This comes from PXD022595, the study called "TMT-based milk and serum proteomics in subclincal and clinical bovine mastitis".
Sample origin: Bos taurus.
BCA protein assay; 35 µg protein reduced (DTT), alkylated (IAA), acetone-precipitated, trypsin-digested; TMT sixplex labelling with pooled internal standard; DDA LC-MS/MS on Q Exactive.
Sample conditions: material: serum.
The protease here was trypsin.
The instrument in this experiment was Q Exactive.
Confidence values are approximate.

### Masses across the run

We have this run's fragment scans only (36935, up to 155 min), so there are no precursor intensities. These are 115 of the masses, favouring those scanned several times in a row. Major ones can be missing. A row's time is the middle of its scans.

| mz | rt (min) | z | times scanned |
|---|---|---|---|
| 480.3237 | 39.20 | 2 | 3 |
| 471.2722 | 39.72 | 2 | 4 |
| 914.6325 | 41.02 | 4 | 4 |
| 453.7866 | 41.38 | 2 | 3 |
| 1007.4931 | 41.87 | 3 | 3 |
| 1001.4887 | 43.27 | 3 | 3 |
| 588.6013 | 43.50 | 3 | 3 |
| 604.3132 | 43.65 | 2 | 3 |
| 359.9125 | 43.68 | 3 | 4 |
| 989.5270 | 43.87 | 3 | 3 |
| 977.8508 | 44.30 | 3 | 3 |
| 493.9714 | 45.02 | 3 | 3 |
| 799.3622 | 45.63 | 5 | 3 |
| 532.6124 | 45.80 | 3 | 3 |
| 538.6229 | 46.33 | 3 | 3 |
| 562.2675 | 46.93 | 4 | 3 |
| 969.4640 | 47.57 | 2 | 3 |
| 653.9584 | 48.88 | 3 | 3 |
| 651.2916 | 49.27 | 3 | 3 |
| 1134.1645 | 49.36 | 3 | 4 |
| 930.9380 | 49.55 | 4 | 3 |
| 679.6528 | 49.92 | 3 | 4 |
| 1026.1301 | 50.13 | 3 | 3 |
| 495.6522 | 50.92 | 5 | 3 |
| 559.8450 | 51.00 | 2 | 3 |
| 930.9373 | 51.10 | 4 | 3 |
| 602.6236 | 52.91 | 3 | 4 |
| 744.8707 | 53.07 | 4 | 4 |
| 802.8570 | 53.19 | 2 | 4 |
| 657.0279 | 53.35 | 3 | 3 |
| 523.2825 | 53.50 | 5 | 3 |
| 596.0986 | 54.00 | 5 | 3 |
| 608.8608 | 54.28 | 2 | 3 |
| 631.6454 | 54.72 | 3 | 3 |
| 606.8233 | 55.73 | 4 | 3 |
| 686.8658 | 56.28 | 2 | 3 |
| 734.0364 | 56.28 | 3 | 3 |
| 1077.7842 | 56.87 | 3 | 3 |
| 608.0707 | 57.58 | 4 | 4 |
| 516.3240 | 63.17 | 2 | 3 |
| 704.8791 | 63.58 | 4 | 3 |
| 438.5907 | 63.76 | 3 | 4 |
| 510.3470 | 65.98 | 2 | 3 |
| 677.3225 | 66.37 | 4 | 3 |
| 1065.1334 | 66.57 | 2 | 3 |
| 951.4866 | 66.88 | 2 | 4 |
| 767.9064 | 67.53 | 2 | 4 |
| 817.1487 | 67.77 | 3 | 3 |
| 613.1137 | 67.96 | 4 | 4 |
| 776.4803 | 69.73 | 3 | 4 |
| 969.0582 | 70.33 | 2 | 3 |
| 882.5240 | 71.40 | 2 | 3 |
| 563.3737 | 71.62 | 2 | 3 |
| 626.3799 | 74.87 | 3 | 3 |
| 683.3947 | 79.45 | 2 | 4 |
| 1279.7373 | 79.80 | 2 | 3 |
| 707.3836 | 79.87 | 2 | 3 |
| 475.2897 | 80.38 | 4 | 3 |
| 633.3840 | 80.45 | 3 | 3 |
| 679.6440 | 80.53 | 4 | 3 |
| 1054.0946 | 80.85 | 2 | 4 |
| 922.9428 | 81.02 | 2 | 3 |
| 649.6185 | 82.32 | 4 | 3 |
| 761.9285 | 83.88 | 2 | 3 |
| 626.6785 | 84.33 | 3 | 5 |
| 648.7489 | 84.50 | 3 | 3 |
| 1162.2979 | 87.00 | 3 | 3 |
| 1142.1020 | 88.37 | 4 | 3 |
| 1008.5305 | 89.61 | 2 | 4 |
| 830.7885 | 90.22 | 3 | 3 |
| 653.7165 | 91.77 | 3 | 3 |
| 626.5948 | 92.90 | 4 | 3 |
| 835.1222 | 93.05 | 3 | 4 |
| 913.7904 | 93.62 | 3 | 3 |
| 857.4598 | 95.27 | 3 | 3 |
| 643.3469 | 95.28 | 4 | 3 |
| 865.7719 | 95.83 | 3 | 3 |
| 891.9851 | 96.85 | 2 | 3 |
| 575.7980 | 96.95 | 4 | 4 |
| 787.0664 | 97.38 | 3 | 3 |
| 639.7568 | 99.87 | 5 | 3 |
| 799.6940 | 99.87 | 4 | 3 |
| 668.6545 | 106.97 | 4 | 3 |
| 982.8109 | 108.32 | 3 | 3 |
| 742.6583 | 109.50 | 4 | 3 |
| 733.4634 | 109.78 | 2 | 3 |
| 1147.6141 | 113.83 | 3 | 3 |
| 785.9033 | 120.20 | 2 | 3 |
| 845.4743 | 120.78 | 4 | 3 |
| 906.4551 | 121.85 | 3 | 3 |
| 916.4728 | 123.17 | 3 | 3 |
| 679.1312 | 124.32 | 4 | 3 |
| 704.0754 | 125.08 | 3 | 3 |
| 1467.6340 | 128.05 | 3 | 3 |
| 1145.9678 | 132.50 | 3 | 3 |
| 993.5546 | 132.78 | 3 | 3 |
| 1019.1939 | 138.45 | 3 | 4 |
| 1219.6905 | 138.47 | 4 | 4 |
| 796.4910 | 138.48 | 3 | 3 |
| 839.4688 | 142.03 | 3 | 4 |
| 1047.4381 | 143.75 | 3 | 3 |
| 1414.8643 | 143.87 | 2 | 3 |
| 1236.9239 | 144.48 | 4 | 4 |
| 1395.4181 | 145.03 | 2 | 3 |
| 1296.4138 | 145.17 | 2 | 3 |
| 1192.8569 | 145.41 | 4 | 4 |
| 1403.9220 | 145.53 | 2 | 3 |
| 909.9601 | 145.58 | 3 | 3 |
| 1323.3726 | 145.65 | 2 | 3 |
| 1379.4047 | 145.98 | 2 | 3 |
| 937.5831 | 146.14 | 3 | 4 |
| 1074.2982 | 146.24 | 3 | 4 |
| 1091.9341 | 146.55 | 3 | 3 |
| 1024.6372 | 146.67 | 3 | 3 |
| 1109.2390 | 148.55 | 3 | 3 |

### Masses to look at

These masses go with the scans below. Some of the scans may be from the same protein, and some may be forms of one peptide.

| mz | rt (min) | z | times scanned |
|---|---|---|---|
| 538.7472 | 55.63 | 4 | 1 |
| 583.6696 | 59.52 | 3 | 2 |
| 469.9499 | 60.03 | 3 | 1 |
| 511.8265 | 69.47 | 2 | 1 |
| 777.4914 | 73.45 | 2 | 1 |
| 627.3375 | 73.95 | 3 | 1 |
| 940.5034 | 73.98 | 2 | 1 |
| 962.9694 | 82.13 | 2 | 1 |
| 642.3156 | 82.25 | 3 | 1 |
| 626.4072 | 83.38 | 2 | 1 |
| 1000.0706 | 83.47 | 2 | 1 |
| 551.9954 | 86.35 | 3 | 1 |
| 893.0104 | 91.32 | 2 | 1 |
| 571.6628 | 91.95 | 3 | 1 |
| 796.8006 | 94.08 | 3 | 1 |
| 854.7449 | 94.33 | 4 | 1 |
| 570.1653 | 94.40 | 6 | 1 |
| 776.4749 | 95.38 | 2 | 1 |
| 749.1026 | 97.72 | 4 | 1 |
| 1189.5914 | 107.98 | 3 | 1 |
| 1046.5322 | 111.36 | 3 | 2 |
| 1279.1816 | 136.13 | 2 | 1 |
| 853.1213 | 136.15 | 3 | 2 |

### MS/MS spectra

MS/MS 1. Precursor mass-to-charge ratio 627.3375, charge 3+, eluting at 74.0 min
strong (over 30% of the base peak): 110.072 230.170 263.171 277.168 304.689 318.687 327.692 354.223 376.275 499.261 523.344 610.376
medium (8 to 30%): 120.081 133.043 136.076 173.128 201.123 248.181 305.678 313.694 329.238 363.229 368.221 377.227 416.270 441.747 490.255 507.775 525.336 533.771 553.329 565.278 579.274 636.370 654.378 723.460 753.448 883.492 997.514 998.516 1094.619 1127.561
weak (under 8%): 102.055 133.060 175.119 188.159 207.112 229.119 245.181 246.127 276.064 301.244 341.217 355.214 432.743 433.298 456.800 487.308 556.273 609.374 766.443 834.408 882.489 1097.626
Possible identities:
- [TMT6plex]-VSHTVEDC[Carbamidomethyl]LSFK[TMT6plex] - confident
Protein: Complement C3 (C3, Q2UVX4)
Peak identities: 102.055 E immonium; 110.072 H immonium; 120.081 F immonium; 133.043 C(cam) immonium; 173.128 internal TV-CO; 201.123 internal TV; 229.119 internal VE; 230.170 cleaved tag; 276.064 internal DC[Carbamidomethyl]; 277.168 b3^2; 301.244 a1; 318.687 b4-H2O^2; 327.692 b4^2; 329.238 b1; 368.221 b5-H2O^2; 376.275 y1; 377.227 b5^2; 416.270 b2; 432.743 b6-H2O^2; 441.747 b6^2; 490.255 b7-H2O^2; 499.261 b7^2; 523.344 y2; 525.336 a3; 553.329 b3; 579.274 b8^2; 610.376 y3; 636.370 b4-H2O; 654.378 b4; 723.460 y4; 753.448 b5; 882.489 b6; 883.492 y5; 997.514 b7; 998.516 y6; 1127.561 y7

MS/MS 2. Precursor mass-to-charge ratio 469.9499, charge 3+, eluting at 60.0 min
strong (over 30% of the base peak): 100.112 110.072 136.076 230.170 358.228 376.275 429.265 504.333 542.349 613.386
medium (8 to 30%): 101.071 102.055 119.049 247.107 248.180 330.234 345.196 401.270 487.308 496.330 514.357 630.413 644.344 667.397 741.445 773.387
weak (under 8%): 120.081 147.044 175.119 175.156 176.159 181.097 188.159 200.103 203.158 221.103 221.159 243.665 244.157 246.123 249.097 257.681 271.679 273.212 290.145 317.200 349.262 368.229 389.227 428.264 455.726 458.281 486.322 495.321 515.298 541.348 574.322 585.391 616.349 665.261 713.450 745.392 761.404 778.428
Possible identities:
- [TMT6plex]-QALAQYQK[TMT6plex] - confident
Protein: Complement C3 (C3, Q2UVX4)
Peak identities: 101.071 Q immonium; 136.076 Y immonium; 200.103 internal AQ; 230.170 cleaved tag; 244.157 y2-NH3^2; 330.234 a1; 358.228 b1; 376.275 y1; 401.270 a2; 429.265 b2; 486.322 y2-H2O; 487.308 y2-NH3; 504.333 y2; 514.357 a3; 542.349 b3; 585.391 a4; 613.386 b4; 667.397 y3; 713.450 a5; 741.445 b5; 778.428 y4-NH3

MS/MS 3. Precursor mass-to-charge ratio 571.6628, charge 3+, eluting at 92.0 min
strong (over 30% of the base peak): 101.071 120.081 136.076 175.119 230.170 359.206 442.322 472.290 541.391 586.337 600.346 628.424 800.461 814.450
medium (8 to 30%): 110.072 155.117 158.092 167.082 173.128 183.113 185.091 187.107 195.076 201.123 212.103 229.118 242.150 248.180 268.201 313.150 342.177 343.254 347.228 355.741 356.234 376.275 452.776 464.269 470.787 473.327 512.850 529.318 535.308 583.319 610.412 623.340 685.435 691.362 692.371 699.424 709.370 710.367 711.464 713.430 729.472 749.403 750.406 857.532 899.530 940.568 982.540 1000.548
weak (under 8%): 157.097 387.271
Possible identities:
- [TMT6plex]-ELNLDVSIQLPSR - confident
Protein: Complement C3 (C3, Q2UVX4)
Peak identities: 101.071 Q immonium; 158.092 y1-NH3; 175.119 y1; 230.170 cleaved tag; 342.177 y3-NH3; 583.319 y5-NH3; 586.337 b3; 600.346 y5; 699.424 b4; 713.430 y6; 800.461 y7; 814.450 b5; 899.530 y8; 982.540 b7-H2O; 1000.548 b7
Probably co-isolated: [TMT6plex]-LGEYGFQNALIVR, charge 3, m/z 570.33; its peaks: 387.271 y3; 529.318 b3; 685.435 y6; 749.403 b5

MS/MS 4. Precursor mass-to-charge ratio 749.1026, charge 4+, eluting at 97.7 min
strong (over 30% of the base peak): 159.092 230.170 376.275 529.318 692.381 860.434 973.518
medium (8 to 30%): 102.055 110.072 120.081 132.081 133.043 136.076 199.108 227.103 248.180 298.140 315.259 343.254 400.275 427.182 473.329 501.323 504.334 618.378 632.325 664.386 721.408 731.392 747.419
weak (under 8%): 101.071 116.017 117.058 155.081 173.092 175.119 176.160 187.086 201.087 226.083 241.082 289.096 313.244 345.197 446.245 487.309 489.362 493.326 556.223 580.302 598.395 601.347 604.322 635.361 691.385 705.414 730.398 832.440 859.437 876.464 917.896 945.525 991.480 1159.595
Possible identities:
- [TMT6plex]-DTWVELWPEAEEC[Carbamidomethyl]QDEENQK[TMT6plex] - confident
Protein: Complement C3 (C3, Q2UVX4)
Peak identities: 101.071 Q immonium; 102.055 E immonium; 133.043 C(cam) immonium; 159.092 W immonium; 230.170 cleaved tag; 298.140 internal PEA; 345.197 b1; 376.275 y1; 427.182 internal PEAE; 446.245 b2; 487.309 y2-NH3; 504.334 y2; 556.223 internal PEAEE; 601.347 y3-NH3; 618.378 y3; 632.325 b3; 730.398 y4-NH3; 731.392 b4; 747.419 y4; 832.440 a5; 859.437 y5-NH3; 860.434 b5; 876.464 y5; 917.896 y13^2; 945.525 a6; 973.518 b6; 991.480 y6; 1159.595 b7

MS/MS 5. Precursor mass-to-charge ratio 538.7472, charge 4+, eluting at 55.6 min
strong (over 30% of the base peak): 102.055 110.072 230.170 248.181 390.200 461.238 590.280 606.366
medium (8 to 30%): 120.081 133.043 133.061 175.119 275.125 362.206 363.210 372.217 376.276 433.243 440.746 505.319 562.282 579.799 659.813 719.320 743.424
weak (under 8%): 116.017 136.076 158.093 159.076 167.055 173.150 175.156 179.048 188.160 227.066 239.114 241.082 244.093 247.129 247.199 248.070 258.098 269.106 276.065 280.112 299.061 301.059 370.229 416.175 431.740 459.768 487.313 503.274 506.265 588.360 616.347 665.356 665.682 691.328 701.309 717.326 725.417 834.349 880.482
Possible identities:
- [TMT6plex]-C[Carbamidomethyl]AEEN[Deamidated]C[Carbamidomethyl]FMHHTEK[TMT6plex] - confident
Protein: Complement C3 (C3, Q2UVX4)
Peak identities: 102.055 E immonium; 110.072 H immonium; 120.081 F immonium; 133.043 C(cam) immonium; 230.170 cleaved tag; 239.114 internal HT; 247.129 internal HH-CO; 248.070 internal N[Deamidated]C[Carbamidomethyl]-CO; 269.106 internal MH; 275.125 internal HH; 276.065 internal N[Deamidated]C[Carbamidomethyl]; 362.206 a1; 363.210 y4-H2O^2; 372.217 y4^2; 376.276 y1; 390.200 b1; 416.175 internal FMH; 431.740 y5-H2O^2; 433.243 a2; 440.746 y5^2; 461.238 b2; 505.319 y2; 506.265 y6^2; 562.282 a3; 579.799 y7^2; 588.360 y3-H2O; 590.280 b3; 606.366 y3; 659.813 y8^2; 691.328 a4; 701.309 b4-H2O; 717.326 y9^2; 719.320 b4; 725.417 y4-H2O; 743.424 y4; 834.349 b5; 880.482 y5

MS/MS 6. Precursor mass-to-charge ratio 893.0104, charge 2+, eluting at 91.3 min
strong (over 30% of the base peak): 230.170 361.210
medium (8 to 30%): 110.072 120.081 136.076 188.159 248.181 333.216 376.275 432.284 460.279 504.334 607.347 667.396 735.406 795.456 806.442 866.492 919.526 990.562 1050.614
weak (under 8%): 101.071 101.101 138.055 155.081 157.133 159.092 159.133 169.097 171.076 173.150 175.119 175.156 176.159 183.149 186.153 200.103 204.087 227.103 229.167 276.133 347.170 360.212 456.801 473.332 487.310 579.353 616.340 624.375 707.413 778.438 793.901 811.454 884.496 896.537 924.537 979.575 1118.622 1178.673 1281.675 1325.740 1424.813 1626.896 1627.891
Compared with scan 2, the neutral mass is about 377.18 Da heavier. Shared peaks include scan 2's y1, y2 and y3. Shifted by that mass: that scan's b1 to 735.406 (b4 here), b2 to 806.442 (b5 here), b3 to 919.526 (b6 here), b4 to 990.562 (b7 here), b5 to 1118.622 (b8 here).
Possible identities:
- [TMT6plex]-MVFQALAQYQK[TMT6plex] - confident
Protein: Complement C3 (C3, Q2UVX4)
Peak identities: 101.071 Q immonium; 120.081 F immonium; 136.076 Y immonium; 200.103 internal QA; 230.170 cleaved tag; 276.133 internal FQ; 333.216 a1; 347.170 internal FQA; 361.210 b1; 376.275 y1; 432.284 a2; 460.279 b2; 487.310 y2-NH3; 504.334 y2; 579.353 a3; 607.347 b3; 667.396 y3; 707.413 a4; 735.406 b4; 795.456 y4; 806.442 b5; 866.492 y5; 884.496 precursor-NH3^2; 919.526 b6; 979.575 y6; 990.562 b7; 1050.614 y7; 1118.622 b8; 1178.673 y8; 1281.675 b9; 1325.740 y9; 1424.813 y10

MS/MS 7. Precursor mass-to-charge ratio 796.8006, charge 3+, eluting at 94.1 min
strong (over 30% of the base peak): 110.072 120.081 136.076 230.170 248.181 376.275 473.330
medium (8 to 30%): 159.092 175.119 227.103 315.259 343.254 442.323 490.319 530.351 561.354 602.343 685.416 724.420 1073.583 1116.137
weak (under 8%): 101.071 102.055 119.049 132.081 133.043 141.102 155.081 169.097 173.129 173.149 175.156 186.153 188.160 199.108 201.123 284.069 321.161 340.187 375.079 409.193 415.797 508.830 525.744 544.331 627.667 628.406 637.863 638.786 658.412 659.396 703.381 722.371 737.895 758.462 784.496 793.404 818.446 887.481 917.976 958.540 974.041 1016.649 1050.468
Possible identities:
- [TMT6plex]-LVWGVSSDLWGEK[TMT6plex]PK[TMT6plex] - confident
Protein: Complement C3 (C3, Q2UVX4)
Peak identities: 102.055 E immonium; 159.092 W immonium; 230.170 cleaved tag; 315.259 a1; 343.254 b1; 376.275 y1; 415.797 y3^2; 442.323 b2; 473.330 y2; 508.830 y5^2; 544.331 internal GEK[TMT6plex]; 628.406 b3; 658.412 y7^2; 784.496 b5; 974.041 y13^2; 1016.649 y5; 1073.583 b8

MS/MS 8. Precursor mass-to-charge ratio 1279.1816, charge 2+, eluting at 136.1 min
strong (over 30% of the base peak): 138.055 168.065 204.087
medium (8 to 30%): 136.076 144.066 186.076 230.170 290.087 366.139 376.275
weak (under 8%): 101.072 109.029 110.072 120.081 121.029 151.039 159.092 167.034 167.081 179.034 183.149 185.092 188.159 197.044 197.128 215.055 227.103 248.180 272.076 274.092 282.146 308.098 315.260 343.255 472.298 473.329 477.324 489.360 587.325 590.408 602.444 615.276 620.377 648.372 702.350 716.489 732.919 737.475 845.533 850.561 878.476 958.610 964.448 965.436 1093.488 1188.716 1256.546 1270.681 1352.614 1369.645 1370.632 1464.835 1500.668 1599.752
Possible identities:
- [TMT6plex]-LEDDFDEYIMVIENIIK[TMT6plex] - confident
Protein: Complement C3 (C3, Q2UVX4)
Peak identities: 120.081 F immonium; 136.076 Y immonium; 230.170 cleaved tag; 315.260 a1; 343.255 b1; 376.275 y1; 472.298 b2; 489.360 y2; 587.325 b3; 602.444 y3; 702.350 b4; 716.489 y4; 845.533 y5; 958.610 y6; 964.448 b6; 1093.488 b7; 1188.716 y8; 1256.546 b8; 1270.681 precursor-NH3^2; 1369.645 b9; 1500.668 b10; 1599.752 b11

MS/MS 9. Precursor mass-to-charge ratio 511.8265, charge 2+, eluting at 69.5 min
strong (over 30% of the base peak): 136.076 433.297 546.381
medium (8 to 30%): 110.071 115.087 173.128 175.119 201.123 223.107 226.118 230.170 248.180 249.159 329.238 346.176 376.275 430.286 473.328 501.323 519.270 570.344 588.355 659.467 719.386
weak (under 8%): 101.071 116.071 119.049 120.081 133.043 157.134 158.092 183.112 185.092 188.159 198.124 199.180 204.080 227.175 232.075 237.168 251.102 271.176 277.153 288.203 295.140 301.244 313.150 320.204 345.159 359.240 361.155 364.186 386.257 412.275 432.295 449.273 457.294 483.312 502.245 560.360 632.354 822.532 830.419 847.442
Possible identities:
- ISYIIGK[TMT6plex] - confident
Protein: Complement C3 (C3, Q2UVX4)
Peak identities: 136.076 Y immonium; 173.128 a2; 183.112 b2-H2O; 199.180 internal II-CO; 201.123 b2; 223.107 internal SY-CO; 227.175 internal II; 230.170 cleaved tag; 249.159 internal YI-CO; 251.102 internal SY; 277.153 internal YI; 346.176 b3-H2O; 364.186 b3; 376.275 y1; 433.297 y2; 546.381 y3; 659.467 y4; 822.532 y5

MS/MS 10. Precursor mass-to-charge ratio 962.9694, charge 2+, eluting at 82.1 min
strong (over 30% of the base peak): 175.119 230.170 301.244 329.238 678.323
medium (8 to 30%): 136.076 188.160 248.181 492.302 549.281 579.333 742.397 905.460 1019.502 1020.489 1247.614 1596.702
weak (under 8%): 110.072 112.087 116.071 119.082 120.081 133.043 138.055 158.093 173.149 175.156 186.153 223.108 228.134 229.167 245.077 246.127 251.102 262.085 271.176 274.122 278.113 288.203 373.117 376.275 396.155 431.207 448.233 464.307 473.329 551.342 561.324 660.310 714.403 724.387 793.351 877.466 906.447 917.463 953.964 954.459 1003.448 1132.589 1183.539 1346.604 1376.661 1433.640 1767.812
Possible identities:
- [TMT6plex]-VYSYYNLDETC[Carbamidomethyl]IR - confident
Protein: Complement C3 (C3, Q2UVX4)
Peak identities: 112.087 R-NH3 immonium; 133.043 C(cam) immonium; 136.076 Y immonium; 158.093 y1-NH3; 175.119 y1; 223.108 internal YS-CO; 228.134 internal NL; 230.170 cleaved tag; 245.077 internal DE; 246.127 internal C[Carbamidomethyl]I-CO; 251.102 internal YS; 262.085 internal TC[Carbamidomethyl]; 271.176 y2-NH3; 274.122 internal C[Carbamidomethyl]I; 278.113 internal YN; 288.203 y2; 301.244 a1; 329.238 b1; 431.207 y3-NH3; 448.233 y3; 464.307 a2; 492.302 b2; 549.281 y4; 551.342 a3; 561.324 b3-H2O; 579.333 b3; 660.310 y5-H2O; 678.323 y5; 714.403 a4; 724.387 b4-H2O; 742.397 b4; 793.351 y6; 877.466 a5; 905.460 b5; 953.964 precursor-H2O^2; 954.459 precursor-NH3^2; 1003.448 y8-NH3; 1019.502 b6; 1132.589 b7; 1183.539 y9; 1247.614 b8; 1346.604 y10; 1376.661 b9; 1433.640 y11; 1596.702 y12

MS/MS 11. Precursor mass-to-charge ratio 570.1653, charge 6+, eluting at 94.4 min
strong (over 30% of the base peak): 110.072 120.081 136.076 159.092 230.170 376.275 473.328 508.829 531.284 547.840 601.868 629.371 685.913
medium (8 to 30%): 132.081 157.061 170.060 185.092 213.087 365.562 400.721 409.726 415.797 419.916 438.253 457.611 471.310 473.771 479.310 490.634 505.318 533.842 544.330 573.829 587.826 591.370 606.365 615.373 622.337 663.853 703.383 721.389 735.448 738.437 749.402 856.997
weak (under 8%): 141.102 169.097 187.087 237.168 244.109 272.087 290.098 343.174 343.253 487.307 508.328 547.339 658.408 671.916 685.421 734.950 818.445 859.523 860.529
Relative to scan 7, this peptide measures about 1027.57 Da heavier. Recurring here: that scan's b1, y1, y2, y3^2, y5^2 and y7^2.
Possible identities:
- [TMT6plex]-LK[TMT6plex]EGAHYLVWGVSSDLWGEK[TMT6plex]PK[TMT6plex] - confident
Protein: Complement C3 (C3, Q2UVX4)
Peak identities: 110.072 H immonium; 136.076 Y immonium; 159.092 W immonium; 230.170 cleaved tag; 237.168 y2^2; 244.109 internal WG; 272.087 internal SSD-H2O; 290.098 internal SSD; 343.174 internal VWG; 343.253 b1; 365.562 b6^3; 376.275 y1; 415.797 y3^2; 419.916 b7^3; 457.611 b8^3; 471.310 y4-H2O^2; 473.328 y2; 479.310 b5^2; 487.307 internal K[TMT6plex]E; 490.634 b9^3; 508.829 y5^2; 544.330 internal K[TMT6plex]EG; 547.840 b6^2; 601.868 y6^2; 629.371 b7^2; 658.408 y7^2; 685.913 b8^2; 735.448 b9^2; 856.997 b11^2

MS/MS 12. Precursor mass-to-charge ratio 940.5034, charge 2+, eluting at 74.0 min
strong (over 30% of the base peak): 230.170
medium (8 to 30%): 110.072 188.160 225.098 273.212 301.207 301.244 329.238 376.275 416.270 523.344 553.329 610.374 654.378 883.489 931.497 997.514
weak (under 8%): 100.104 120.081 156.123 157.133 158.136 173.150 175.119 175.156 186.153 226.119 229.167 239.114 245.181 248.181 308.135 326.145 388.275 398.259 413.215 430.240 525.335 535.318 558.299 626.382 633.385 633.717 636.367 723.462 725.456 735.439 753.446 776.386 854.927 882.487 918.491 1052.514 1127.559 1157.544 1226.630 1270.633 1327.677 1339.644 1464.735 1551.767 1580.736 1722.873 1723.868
Same neutral mass as scan 1, at another charge and at about the same time. The peaks in common include scan 1's b6, b7, y1, y2, y3, y4, y5 and y7.
Possible identities:
- [TMT6plex]-VSHTVEDC[Carbamidomethyl]LSFK[TMT6plex] - confident
Protein: Complement C3 (C3, Q2UVX4)
Peak identities: 110.072 H immonium; 120.081 F immonium; 225.098 internal SH; 230.170 cleaved tag; 239.114 internal HT; 301.244 a1; 308.135 internal SHT-H2O; 326.145 internal SHT; 329.238 b1; 376.275 y1; 388.275 a2; 398.259 b2-H2O; 416.270 b2; 523.344 y2; 525.335 a3; 535.318 b3-H2O; 553.329 b3; 610.374 y3; 626.382 a4; 636.367 b4-H2O; 654.378 b4; 723.462 y4; 735.439 b5-H2O; 753.446 b5; 776.386 y11^2; 882.487 b6; 883.489 y5; 931.497 precursor-H2O^2; 997.514 b7; 1127.559 y7; 1157.544 b8; 1226.630 y8; 1270.633 b9; 1327.677 y9; 1339.644 b10-H2O; 1464.735 y10; 1551.767 y11

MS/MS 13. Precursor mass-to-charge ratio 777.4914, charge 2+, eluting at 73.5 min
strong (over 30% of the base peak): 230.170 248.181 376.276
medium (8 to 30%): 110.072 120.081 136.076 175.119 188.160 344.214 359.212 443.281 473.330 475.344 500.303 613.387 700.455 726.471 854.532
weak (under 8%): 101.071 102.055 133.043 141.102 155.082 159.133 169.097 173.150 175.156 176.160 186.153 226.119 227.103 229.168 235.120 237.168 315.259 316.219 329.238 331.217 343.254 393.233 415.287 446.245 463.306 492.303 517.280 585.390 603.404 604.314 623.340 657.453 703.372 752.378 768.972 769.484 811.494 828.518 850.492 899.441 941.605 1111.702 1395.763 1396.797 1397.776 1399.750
Possible identities:
- [TMT6plex]-NVGLIQPGAVK[TMT6plex] - confident
Protein: Complement C3 (C3, Q2UVX4)
Peak identities: 101.071 Q immonium; 226.119 internal PGA; 230.170 cleaved tag; 316.219 a1; 344.214 b1; 376.276 y1; 415.287 a2; 443.281 b2; 475.344 y2; 500.303 b3; 585.390 y4-H2O; 603.404 y4; 613.387 b4; 700.455 y5; 726.471 b5; 768.972 precursor-NH3^2; 811.494 y6-NH3; 828.518 y6; 854.532 b6; 941.605 y7; 1111.702 y9

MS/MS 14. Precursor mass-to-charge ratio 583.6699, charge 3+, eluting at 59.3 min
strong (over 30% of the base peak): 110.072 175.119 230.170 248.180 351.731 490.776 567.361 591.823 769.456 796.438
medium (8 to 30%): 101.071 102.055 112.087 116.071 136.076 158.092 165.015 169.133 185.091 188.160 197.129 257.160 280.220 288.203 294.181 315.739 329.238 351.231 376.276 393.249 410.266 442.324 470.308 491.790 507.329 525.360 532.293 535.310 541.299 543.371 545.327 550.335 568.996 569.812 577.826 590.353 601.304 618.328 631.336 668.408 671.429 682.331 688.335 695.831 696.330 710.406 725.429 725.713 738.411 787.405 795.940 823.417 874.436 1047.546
Possible identities:
- [TMT6plex]-K[TMT6plex]DYDTTPPVVR - confident
Protein: Complement C3 (C3, Q2UVX4)
Peak identities: 112.087 R-NH3 immonium; 136.076 Y immonium; 158.092 y1-NH3; 175.119 y1; 230.170 cleaved tag; 257.160 y2-NH3; 294.181 internal PPV; 351.731 b2^2; 393.249 internal PPVV; 470.308 y4; 490.776 b4^2; 532.293 b5-H2O^2; 541.299 b5^2; 550.335 y5-NH3; 567.361 y5; 591.823 b6^2; 668.408 y6; 738.411 b9^2; 769.456 y7; 1047.546 y9

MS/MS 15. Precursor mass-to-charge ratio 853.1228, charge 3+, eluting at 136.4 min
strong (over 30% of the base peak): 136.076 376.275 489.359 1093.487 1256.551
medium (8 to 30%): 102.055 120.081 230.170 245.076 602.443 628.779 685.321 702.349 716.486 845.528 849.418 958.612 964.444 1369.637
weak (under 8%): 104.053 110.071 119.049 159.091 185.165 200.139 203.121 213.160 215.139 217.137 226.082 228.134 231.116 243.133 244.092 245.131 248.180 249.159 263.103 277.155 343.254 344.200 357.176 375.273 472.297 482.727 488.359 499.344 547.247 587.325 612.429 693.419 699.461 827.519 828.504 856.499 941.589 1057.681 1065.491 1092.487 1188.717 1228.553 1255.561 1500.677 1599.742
Same neutral mass as scan 8, in a different charge state and at about the same time. Shared peaks include scan 8's b11, y1, y2, y3, y4, y5, y6 and y8.
Possible identities:
- [TMT6plex]-LEDDFDEYIMVIENIIK[TMT6plex] - confident
Protein: Complement C3 (C3, Q2UVX4)
Peak identities: 102.055 E immonium; 104.053 M immonium; 120.081 F immonium; 136.076 Y immonium; 185.165 internal VI-CO; 200.139 internal NI-CO; 203.121 internal MV-CO; 213.160 internal VI; 215.139 internal IE-CO; 217.137 internal IM-CO; 226.082 internal EN-H2O; 228.134 internal NI; 230.170 cleaved tag; 231.116 internal MV; 243.133 internal IE; 244.092 internal EN; 245.076 internal ED; 245.131 internal IM; 249.159 internal YI-CO; 263.103 internal DF; 277.155 internal YI; 343.254 b1; 344.200 internal IMV; 357.176 internal IEN; 376.275 y1; 472.297 b2; 489.359 y2; 587.325 b3; 602.443 y3; 699.461 y4-NH3; 702.349 b4; 716.486 y4; 827.519 y5-H2O; 828.504 y5-NH3; 845.528 y5; 849.418 b5; 941.589 y6-NH3; 958.612 y6; 964.444 b6; 1057.681 y7; 1065.491 a7; 1093.487 b7; 1188.717 y8; 1228.553 a8; 1256.551 b8; 1369.637 b9; 1500.677 b10; 1599.742 b11

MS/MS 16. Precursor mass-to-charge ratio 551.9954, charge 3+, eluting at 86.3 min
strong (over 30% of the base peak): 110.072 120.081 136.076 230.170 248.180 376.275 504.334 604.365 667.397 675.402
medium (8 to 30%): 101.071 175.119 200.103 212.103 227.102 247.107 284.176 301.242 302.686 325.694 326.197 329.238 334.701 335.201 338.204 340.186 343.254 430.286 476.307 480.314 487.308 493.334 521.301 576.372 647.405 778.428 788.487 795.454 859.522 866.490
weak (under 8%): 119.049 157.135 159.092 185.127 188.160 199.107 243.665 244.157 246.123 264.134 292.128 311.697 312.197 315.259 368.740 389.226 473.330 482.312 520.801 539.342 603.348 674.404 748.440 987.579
Against scan 6, the neutral mass is about 131.04 Da lighter. The peaks in common include that scan's y1, y2, y3, y4 and y5. Moved by the same mass: scan 6's b2 to 329.238 (b1 here), b3 to 476.307 (b2 here), b4 to 604.365 (b3 here), b5 to 675.402 (b4 here), b6 to 788.487 (b5 here).
Possible identities:
- [TMT6plex]-VFQALAQYQK[TMT6plex] - confident
Protein: Complement C3 (C3, Q2UVX4)
Peak identities: 101.071 Q immonium; 120.081 F immonium; 136.076 Y immonium; 157.135 internal AL-CO; 185.127 internal AL; 200.103 internal QA; 230.170 cleaved tag; 244.157 y2-NH3^2; 264.134 internal QY-CO; 292.128 internal QY; 301.242 a1; 329.238 b1; 376.275 y1; 476.307 b2; 487.308 y2-NH3; 504.334 y2; 576.372 a3; 604.365 b3; 647.405 a4; 667.397 y3; 675.402 b4; 778.428 y4-NH3; 788.487 b5; 795.454 y4; 859.522 b6; 866.490 y5; 987.579 b7

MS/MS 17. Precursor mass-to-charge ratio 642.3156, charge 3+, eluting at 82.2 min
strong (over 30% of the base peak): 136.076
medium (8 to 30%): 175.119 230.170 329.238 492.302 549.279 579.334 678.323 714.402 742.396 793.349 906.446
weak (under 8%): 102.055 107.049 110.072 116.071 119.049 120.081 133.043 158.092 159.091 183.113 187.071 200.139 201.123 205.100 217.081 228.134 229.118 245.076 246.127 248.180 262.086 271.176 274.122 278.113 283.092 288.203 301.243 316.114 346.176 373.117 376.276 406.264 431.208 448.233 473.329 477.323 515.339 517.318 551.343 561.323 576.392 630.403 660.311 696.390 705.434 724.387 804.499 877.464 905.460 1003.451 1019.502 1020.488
Same neutral mass as scan 10, at another charge and at about the same time. Recurring here: scan 10's b5, b6, y1, y2, y3, y4, y5 and y6.
Possible identities:
- [TMT6plex]-VYSYYNLDETC[Carbamidomethyl]IR - confident
Protein: Complement C3 (C3, Q2UVX4)
Peak identities: 102.055 E immonium; 133.043 C(cam) immonium; 136.076 Y immonium; 158.092 y1-NH3; 175.119 y1; 200.139 internal NL-CO; 201.123 internal LD-CO; 217.081 internal DE-CO; 228.134 internal NL; 229.118 internal LD; 230.170 cleaved tag; 245.076 internal DE; 246.127 internal C[Carbamidomethyl]I-CO; 262.086 internal TC[Carbamidomethyl]; 271.176 y2-NH3; 274.122 internal C[Carbamidomethyl]I; 278.113 internal YN; 288.203 y2; 301.243 a1; 329.238 b1; 431.208 y3-NH3; 448.233 y3; 492.302 b2; 549.279 y4; 551.343 a3; 561.323 b3-H2O; 579.334 b3; 660.311 y5-H2O; 678.323 y5; 714.402 a4; 724.387 b4-H2O; 742.396 b4; 793.349 y6; 877.464 a5; 905.460 b5; 1003.451 y8-NH3; 1019.502 b6

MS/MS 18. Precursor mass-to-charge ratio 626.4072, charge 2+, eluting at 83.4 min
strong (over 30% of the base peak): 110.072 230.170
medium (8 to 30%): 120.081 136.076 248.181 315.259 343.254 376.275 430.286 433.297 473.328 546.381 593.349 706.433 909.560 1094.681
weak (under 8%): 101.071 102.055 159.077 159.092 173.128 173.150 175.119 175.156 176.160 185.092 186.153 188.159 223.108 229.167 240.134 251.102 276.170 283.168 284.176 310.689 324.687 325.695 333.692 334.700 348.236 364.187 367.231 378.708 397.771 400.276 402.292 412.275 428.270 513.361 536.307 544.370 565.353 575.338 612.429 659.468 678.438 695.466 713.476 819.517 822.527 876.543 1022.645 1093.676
Against scan 9, the neutral mass is about 229.16 Da heavier. Shared peaks include scan 9's y1, y2, y3, y4 and y5. Moved by the same mass: scan 9's b2 to 430.286, b3 to 593.349.
Possible identities:
- [TMT6plex]-ISYIIGK[TMT6plex] - confident
Protein: Complement C3 (C3, Q2UVX4)
Peak identities: 136.076 Y immonium; 230.170 cleaved tag; 315.259 a1; 343.254 b1; 364.187 internal SYI; 376.275 y1; 402.292 a2; 412.275 b2-H2O; 430.286 b2; 433.297 y2; 546.381 y3; 565.353 a3; 575.338 b3-H2O; 593.349 b3; 659.468 y4; 678.438 a4; 706.433 b4; 819.517 b5; 822.527 y5; 876.543 b6; 909.560 y6

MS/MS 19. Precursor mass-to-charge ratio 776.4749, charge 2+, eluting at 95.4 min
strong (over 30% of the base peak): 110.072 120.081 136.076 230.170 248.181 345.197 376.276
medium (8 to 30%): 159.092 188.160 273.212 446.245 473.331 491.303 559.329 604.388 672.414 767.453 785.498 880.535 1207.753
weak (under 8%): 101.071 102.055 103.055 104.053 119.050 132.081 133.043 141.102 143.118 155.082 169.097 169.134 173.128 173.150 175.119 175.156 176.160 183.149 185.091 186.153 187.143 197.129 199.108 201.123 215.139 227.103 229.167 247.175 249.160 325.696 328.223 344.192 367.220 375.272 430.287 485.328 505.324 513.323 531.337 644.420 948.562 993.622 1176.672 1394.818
Possible identities:
- [TMT6plex]-N[Deamidated]TLIIYLDK[TMT6plex] - confident
Protein: Complement C3 (C3, Q2UVX4)
Peak identities: 136.076 Y immonium; 187.143 internal TL-CO; 197.129 internal TL-H2O; 215.139 internal TL; 230.170 cleaved tag; 328.223 internal TLI; 345.197 b1; 376.276 y1; 446.245 b2; 491.303 y2; 531.337 a3; 559.329 b3; 604.388 y3; 644.420 a4; 672.414 b4; 767.453 y4; 785.498 b5; 880.535 y5; 948.562 b6; 993.622 y6; 1176.672 b8; 1207.753 y8

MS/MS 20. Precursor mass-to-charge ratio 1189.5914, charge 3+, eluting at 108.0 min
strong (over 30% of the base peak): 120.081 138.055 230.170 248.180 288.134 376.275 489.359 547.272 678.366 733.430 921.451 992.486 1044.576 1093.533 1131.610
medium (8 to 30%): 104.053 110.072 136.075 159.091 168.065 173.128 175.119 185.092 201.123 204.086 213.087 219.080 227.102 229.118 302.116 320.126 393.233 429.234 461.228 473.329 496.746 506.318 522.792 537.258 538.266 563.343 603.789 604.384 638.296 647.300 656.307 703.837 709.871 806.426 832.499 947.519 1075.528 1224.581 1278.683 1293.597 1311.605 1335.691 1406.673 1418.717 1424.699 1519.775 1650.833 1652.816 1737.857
Possible identities:
- [TMT6plex]-YLGDQDATMSILDISMM[Oxidation]TGFSPDVEDLK[TMT6plex] - tentative
- [TMT6plex]-YLGDQDATMSILDISM[Oxidation]MTGFSPDVEDLK[TMT6plex] - tentative
Protein: Complement C3 (C3, Q2UVX4)
Peak identities, taking the likeliest candidate: 104.053 M immonium; 120.081 F immonium; 136.075 Y immonium; 173.128 internal SI-CO; 185.092 internal SP; 201.123 internal SI; 213.087 internal PD; 219.080 internal MS; 229.118 internal LD; 230.170 cleaved tag; 302.116 internal TMS-H2O; 320.126 internal TMS; 376.275 y1; 393.233 b1; 429.234 internal SILD; 489.359 y2; 506.318 b2; 522.792 y7^2; 563.343 b3; 604.384 y3; 678.366 b4; 709.871 y11-H2O^2; 733.430 y4; 806.426 b5; 832.499 y5; 921.451 b6; 947.519 y6; 992.486 b7; 1044.576 y7; 1075.528 b8-H2O; 1093.533 b8; 1131.610 y8; 1224.581 b9; 1278.683 y9; 1293.597 b10-H2O; 1311.605 b10; 1335.691 y10; 1406.673 b11-H2O; 1424.699 b11; 1519.775 b12-H2O; 1650.833 y13-CH4SO; 1652.816 b13; 1737.857 y14-CH4SO

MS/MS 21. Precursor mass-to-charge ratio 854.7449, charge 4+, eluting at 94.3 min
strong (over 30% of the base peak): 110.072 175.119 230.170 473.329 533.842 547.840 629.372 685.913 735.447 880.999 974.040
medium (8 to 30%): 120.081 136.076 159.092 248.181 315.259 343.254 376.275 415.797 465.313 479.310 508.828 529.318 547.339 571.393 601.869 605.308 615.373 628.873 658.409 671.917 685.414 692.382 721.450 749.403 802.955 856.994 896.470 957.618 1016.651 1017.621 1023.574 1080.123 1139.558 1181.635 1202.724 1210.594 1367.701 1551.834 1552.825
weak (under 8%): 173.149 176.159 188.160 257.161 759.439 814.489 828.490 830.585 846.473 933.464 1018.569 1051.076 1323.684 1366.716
The same neutral mass as scan 11, at another charge and at about the same time. Shared peaks include scan 11's b9^2, b11^2, y1, y2, y3^2, y5^2, y6^2 and y7^2.
Possible identities:
- [TMT6plex]-LK[TMT6plex]EGAHYLVWGVSSDLWGEK[TMT6plex]PK[TMT6plex] - confident
Protein: Complement C3 (C3, Q2UVX4)
Peak identities: 110.072 H immonium; 136.076 Y immonium; 159.092 W immonium; 230.170 cleaved tag; 315.259 a1; 343.254 b1; 376.275 y1; 415.797 y3^2; 473.329 y2; 479.310 b5^2; 508.828 y5^2; 547.840 b6^2; 601.869 y6^2; 629.372 b7^2; 658.409 y7^2; 685.913 b8^2; 735.447 b9^2; 759.439 y9^2; 802.955 y10^2; 828.490 b10^2; 830.585 y3; 856.994 b11^2; 880.999 y12^2; 957.618 b5; 974.040 y13^2; 1016.651 y5; 1023.574 y14^2; 1051.076 b15^2; 1080.123 y15^2; 1202.724 y6

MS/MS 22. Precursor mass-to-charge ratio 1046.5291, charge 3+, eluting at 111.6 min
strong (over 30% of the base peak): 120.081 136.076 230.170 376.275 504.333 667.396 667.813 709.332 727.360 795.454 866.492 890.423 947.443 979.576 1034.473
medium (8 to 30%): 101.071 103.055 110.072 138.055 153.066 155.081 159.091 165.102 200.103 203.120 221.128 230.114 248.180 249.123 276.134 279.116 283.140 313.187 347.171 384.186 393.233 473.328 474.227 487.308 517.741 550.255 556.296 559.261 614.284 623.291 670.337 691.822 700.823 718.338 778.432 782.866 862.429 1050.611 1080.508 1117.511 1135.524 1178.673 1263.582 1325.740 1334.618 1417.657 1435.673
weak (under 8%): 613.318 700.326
Compared with scan 6, this peptide measures about 1352.56 Da heavier. The peaks in common include scan 6's y2, y3, y4, y5, y6, y7, y8 and y9.
Possible identities:
- [TMT6plex]-YYGGGYGSTQATFMVFQALAQYQK[TMT6plex] - confident
Protein: Complement C3 (C3, Q2UVX4)
Peak identities: 101.071 Q immonium; 120.081 F immonium; 136.076 Y immonium; 200.103 internal QA; 221.128 internal TF-CO; 230.114 internal TQ; 230.170 cleaved tag; 249.123 internal TF; 276.134 internal FQ; 279.116 internal FM; 313.187 internal QAL; 347.171 internal FQA; 376.275 y1; 393.233 b1; 487.308 y2-NH3; 504.333 y2; 556.296 b2; 613.318 b3; 667.396 y3; 670.337 b4; 727.360 b5; 778.432 y11^2; 795.454 y4; 862.429 a6; 866.492 y5; 890.423 b6; 947.443 b7; 979.576 y6; 1034.473 b8; 1050.611 y7; 1117.511 b9-H2O; 1135.524 b9; 1178.673 y8; 1263.582 b10; 1325.740 y9; 1334.618 b11; 1417.657 b12-H2O; 1435.673 b12

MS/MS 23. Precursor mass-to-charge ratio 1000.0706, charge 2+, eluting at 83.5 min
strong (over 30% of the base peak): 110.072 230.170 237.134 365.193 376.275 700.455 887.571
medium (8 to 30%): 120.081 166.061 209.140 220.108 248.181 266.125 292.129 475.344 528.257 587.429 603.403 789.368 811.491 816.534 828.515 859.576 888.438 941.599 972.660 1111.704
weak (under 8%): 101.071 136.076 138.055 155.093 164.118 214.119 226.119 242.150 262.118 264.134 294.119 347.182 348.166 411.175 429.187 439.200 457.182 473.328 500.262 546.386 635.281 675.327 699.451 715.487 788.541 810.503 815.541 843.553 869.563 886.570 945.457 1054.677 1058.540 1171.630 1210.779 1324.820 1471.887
Compared with scan 13, this peptide measures about 445.16 Da heavier. Recurring here: that scan's y1, y2, y4, y5, y6, y7 and y9. Shifted by that mass: scan 13's b1 to 789.368 (b6 here), b2 to 888.438 (b7 here), b3 to 945.457 (b8 here), b4 to 1058.540 (b9 here), b5 to 1171.630 (b10 here).
Possible identities:
- VHQYFNVGLIQPGAVK[TMT6plex] - confident
Protein: Complement C3 (C3, Q2UVX4)
Peak identities: 101.071 Q immonium; 110.072 H immonium; 120.081 F immonium; 136.076 Y immonium; 209.140 a2; 214.119 internal NV; 226.119 internal QP; 230.170 cleaved tag; 237.134 b2; 242.150 internal IQ; 262.118 internal FN; 264.134 internal QY-CO; 266.125 internal HQ; 292.129 internal QY; 347.182 b3-H2O; 348.166 b3-NH3; 365.193 b3; 376.275 y1; 429.187 internal HQY; 439.200 internal QYF; 475.344 y2; 500.262 a4; 528.257 b4; 546.386 y3; 603.403 y4; 675.327 b5; 700.455 y5; 789.368 b6; 811.491 y6-NH3; 828.515 y6; 888.438 b7; 941.599 y7; 945.457 b8; 1054.677 y8; 1058.540 b9; 1111.704 y9; 1171.630 b10; 1210.779 y10; 1324.820 y11; 1471.887 y12

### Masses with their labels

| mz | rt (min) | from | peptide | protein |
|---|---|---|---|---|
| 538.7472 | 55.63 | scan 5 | [TMT6plex]-C[Carbamidomethyl]AEEN[Deamidated]C[Carbamidomethyl]FMHHTEK[TMT6plex] | C3 |
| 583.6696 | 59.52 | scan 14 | [TMT6plex]-K[TMT6plex]DYDTTPPVVR | C3 |
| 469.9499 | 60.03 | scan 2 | [TMT6plex]-QALAQYQK[TMT6plex] | C3 |
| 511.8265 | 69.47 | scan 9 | ISYIIGK[TMT6plex] | C3 |
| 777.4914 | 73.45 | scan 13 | [TMT6plex]-NVGLIQPGAVK[TMT6plex] | C3 |
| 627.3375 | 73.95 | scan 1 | [TMT6plex]-VSHTVEDC[Carbamidomethyl]LSFK[TMT6plex] | C3 |
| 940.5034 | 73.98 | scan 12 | [TMT6plex]-VSHTVEDC[Carbamidomethyl]LSFK[TMT6plex] | C3 |
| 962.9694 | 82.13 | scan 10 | [TMT6plex]-VYSYYNLDETC[Carbamidomethyl]IR | C3 |
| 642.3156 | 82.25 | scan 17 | [TMT6plex]-VYSYYNLDETC[Carbamidomethyl]IR | C3 |
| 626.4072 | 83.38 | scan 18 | [TMT6plex]-ISYIIGK[TMT6plex] | C3 |
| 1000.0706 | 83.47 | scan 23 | VHQYFNVGLIQPGAVK[TMT6plex] | C3 |
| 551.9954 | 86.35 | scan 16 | [TMT6plex]-VFQALAQYQK[TMT6plex] | C3 |
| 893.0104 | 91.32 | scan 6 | [TMT6plex]-MVFQALAQYQK[TMT6plex] | C3 |
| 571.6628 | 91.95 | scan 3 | [TMT6plex]-ELNLDVSIQLPSR | C3 |
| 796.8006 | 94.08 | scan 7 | [TMT6plex]-LVWGVSSDLWGEK[TMT6plex]PK[TMT6plex] | C3 |
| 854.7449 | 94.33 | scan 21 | [TMT6plex]-LK[TMT6plex]EGAHYLVWGVSSDLWGEK[TMT6plex]PK[TMT6plex] | C3 |
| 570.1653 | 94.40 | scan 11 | [TMT6plex]-LK[TMT6plex]EGAHYLVWGVSSDLWGEK[TMT6plex]PK[TMT6plex] | C3 |
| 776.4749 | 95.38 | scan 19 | [TMT6plex]-N[Deamidated]TLIIYLDK[TMT6plex] | C3 |
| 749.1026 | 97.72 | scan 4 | [TMT6plex]-DTWVELWPEAEEC[Carbamidomethyl]QDEENQK[TMT6plex] | C3 |
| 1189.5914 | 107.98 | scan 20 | [TMT6plex]-YLGDQDATMSILDISMM[Oxidation]TGFSPDVEDLK[TMT6plex] (site uncertain) | C3 |
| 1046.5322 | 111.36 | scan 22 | [TMT6plex]-YYGGGYGSTQATFMVFQALAQYQK[TMT6plex] | C3 |
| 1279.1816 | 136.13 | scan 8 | [TMT6plex]-LEDDFDEYIMVIENIIK[TMT6plex] | C3 |
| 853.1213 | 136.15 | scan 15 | [TMT6plex]-LEDDFDEYIMVIENIIK[TMT6plex] | C3 |

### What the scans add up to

- Scans 1, 2, 3, 4, 5, 6, 7, 8, 9, 10, 11, 12, 13, 14, 15, 16, 17, 18, 19, 20, 21, 22 and 23: 18 peptides of Complement C3 (C3, Q2UVX4). These scans cover residues 1243-1253, 1260-1283, 1290-1302, 1391-1418, 1440-1489, 1511-1523, 1552-1568 and 1594-1642 of its 1661 residues.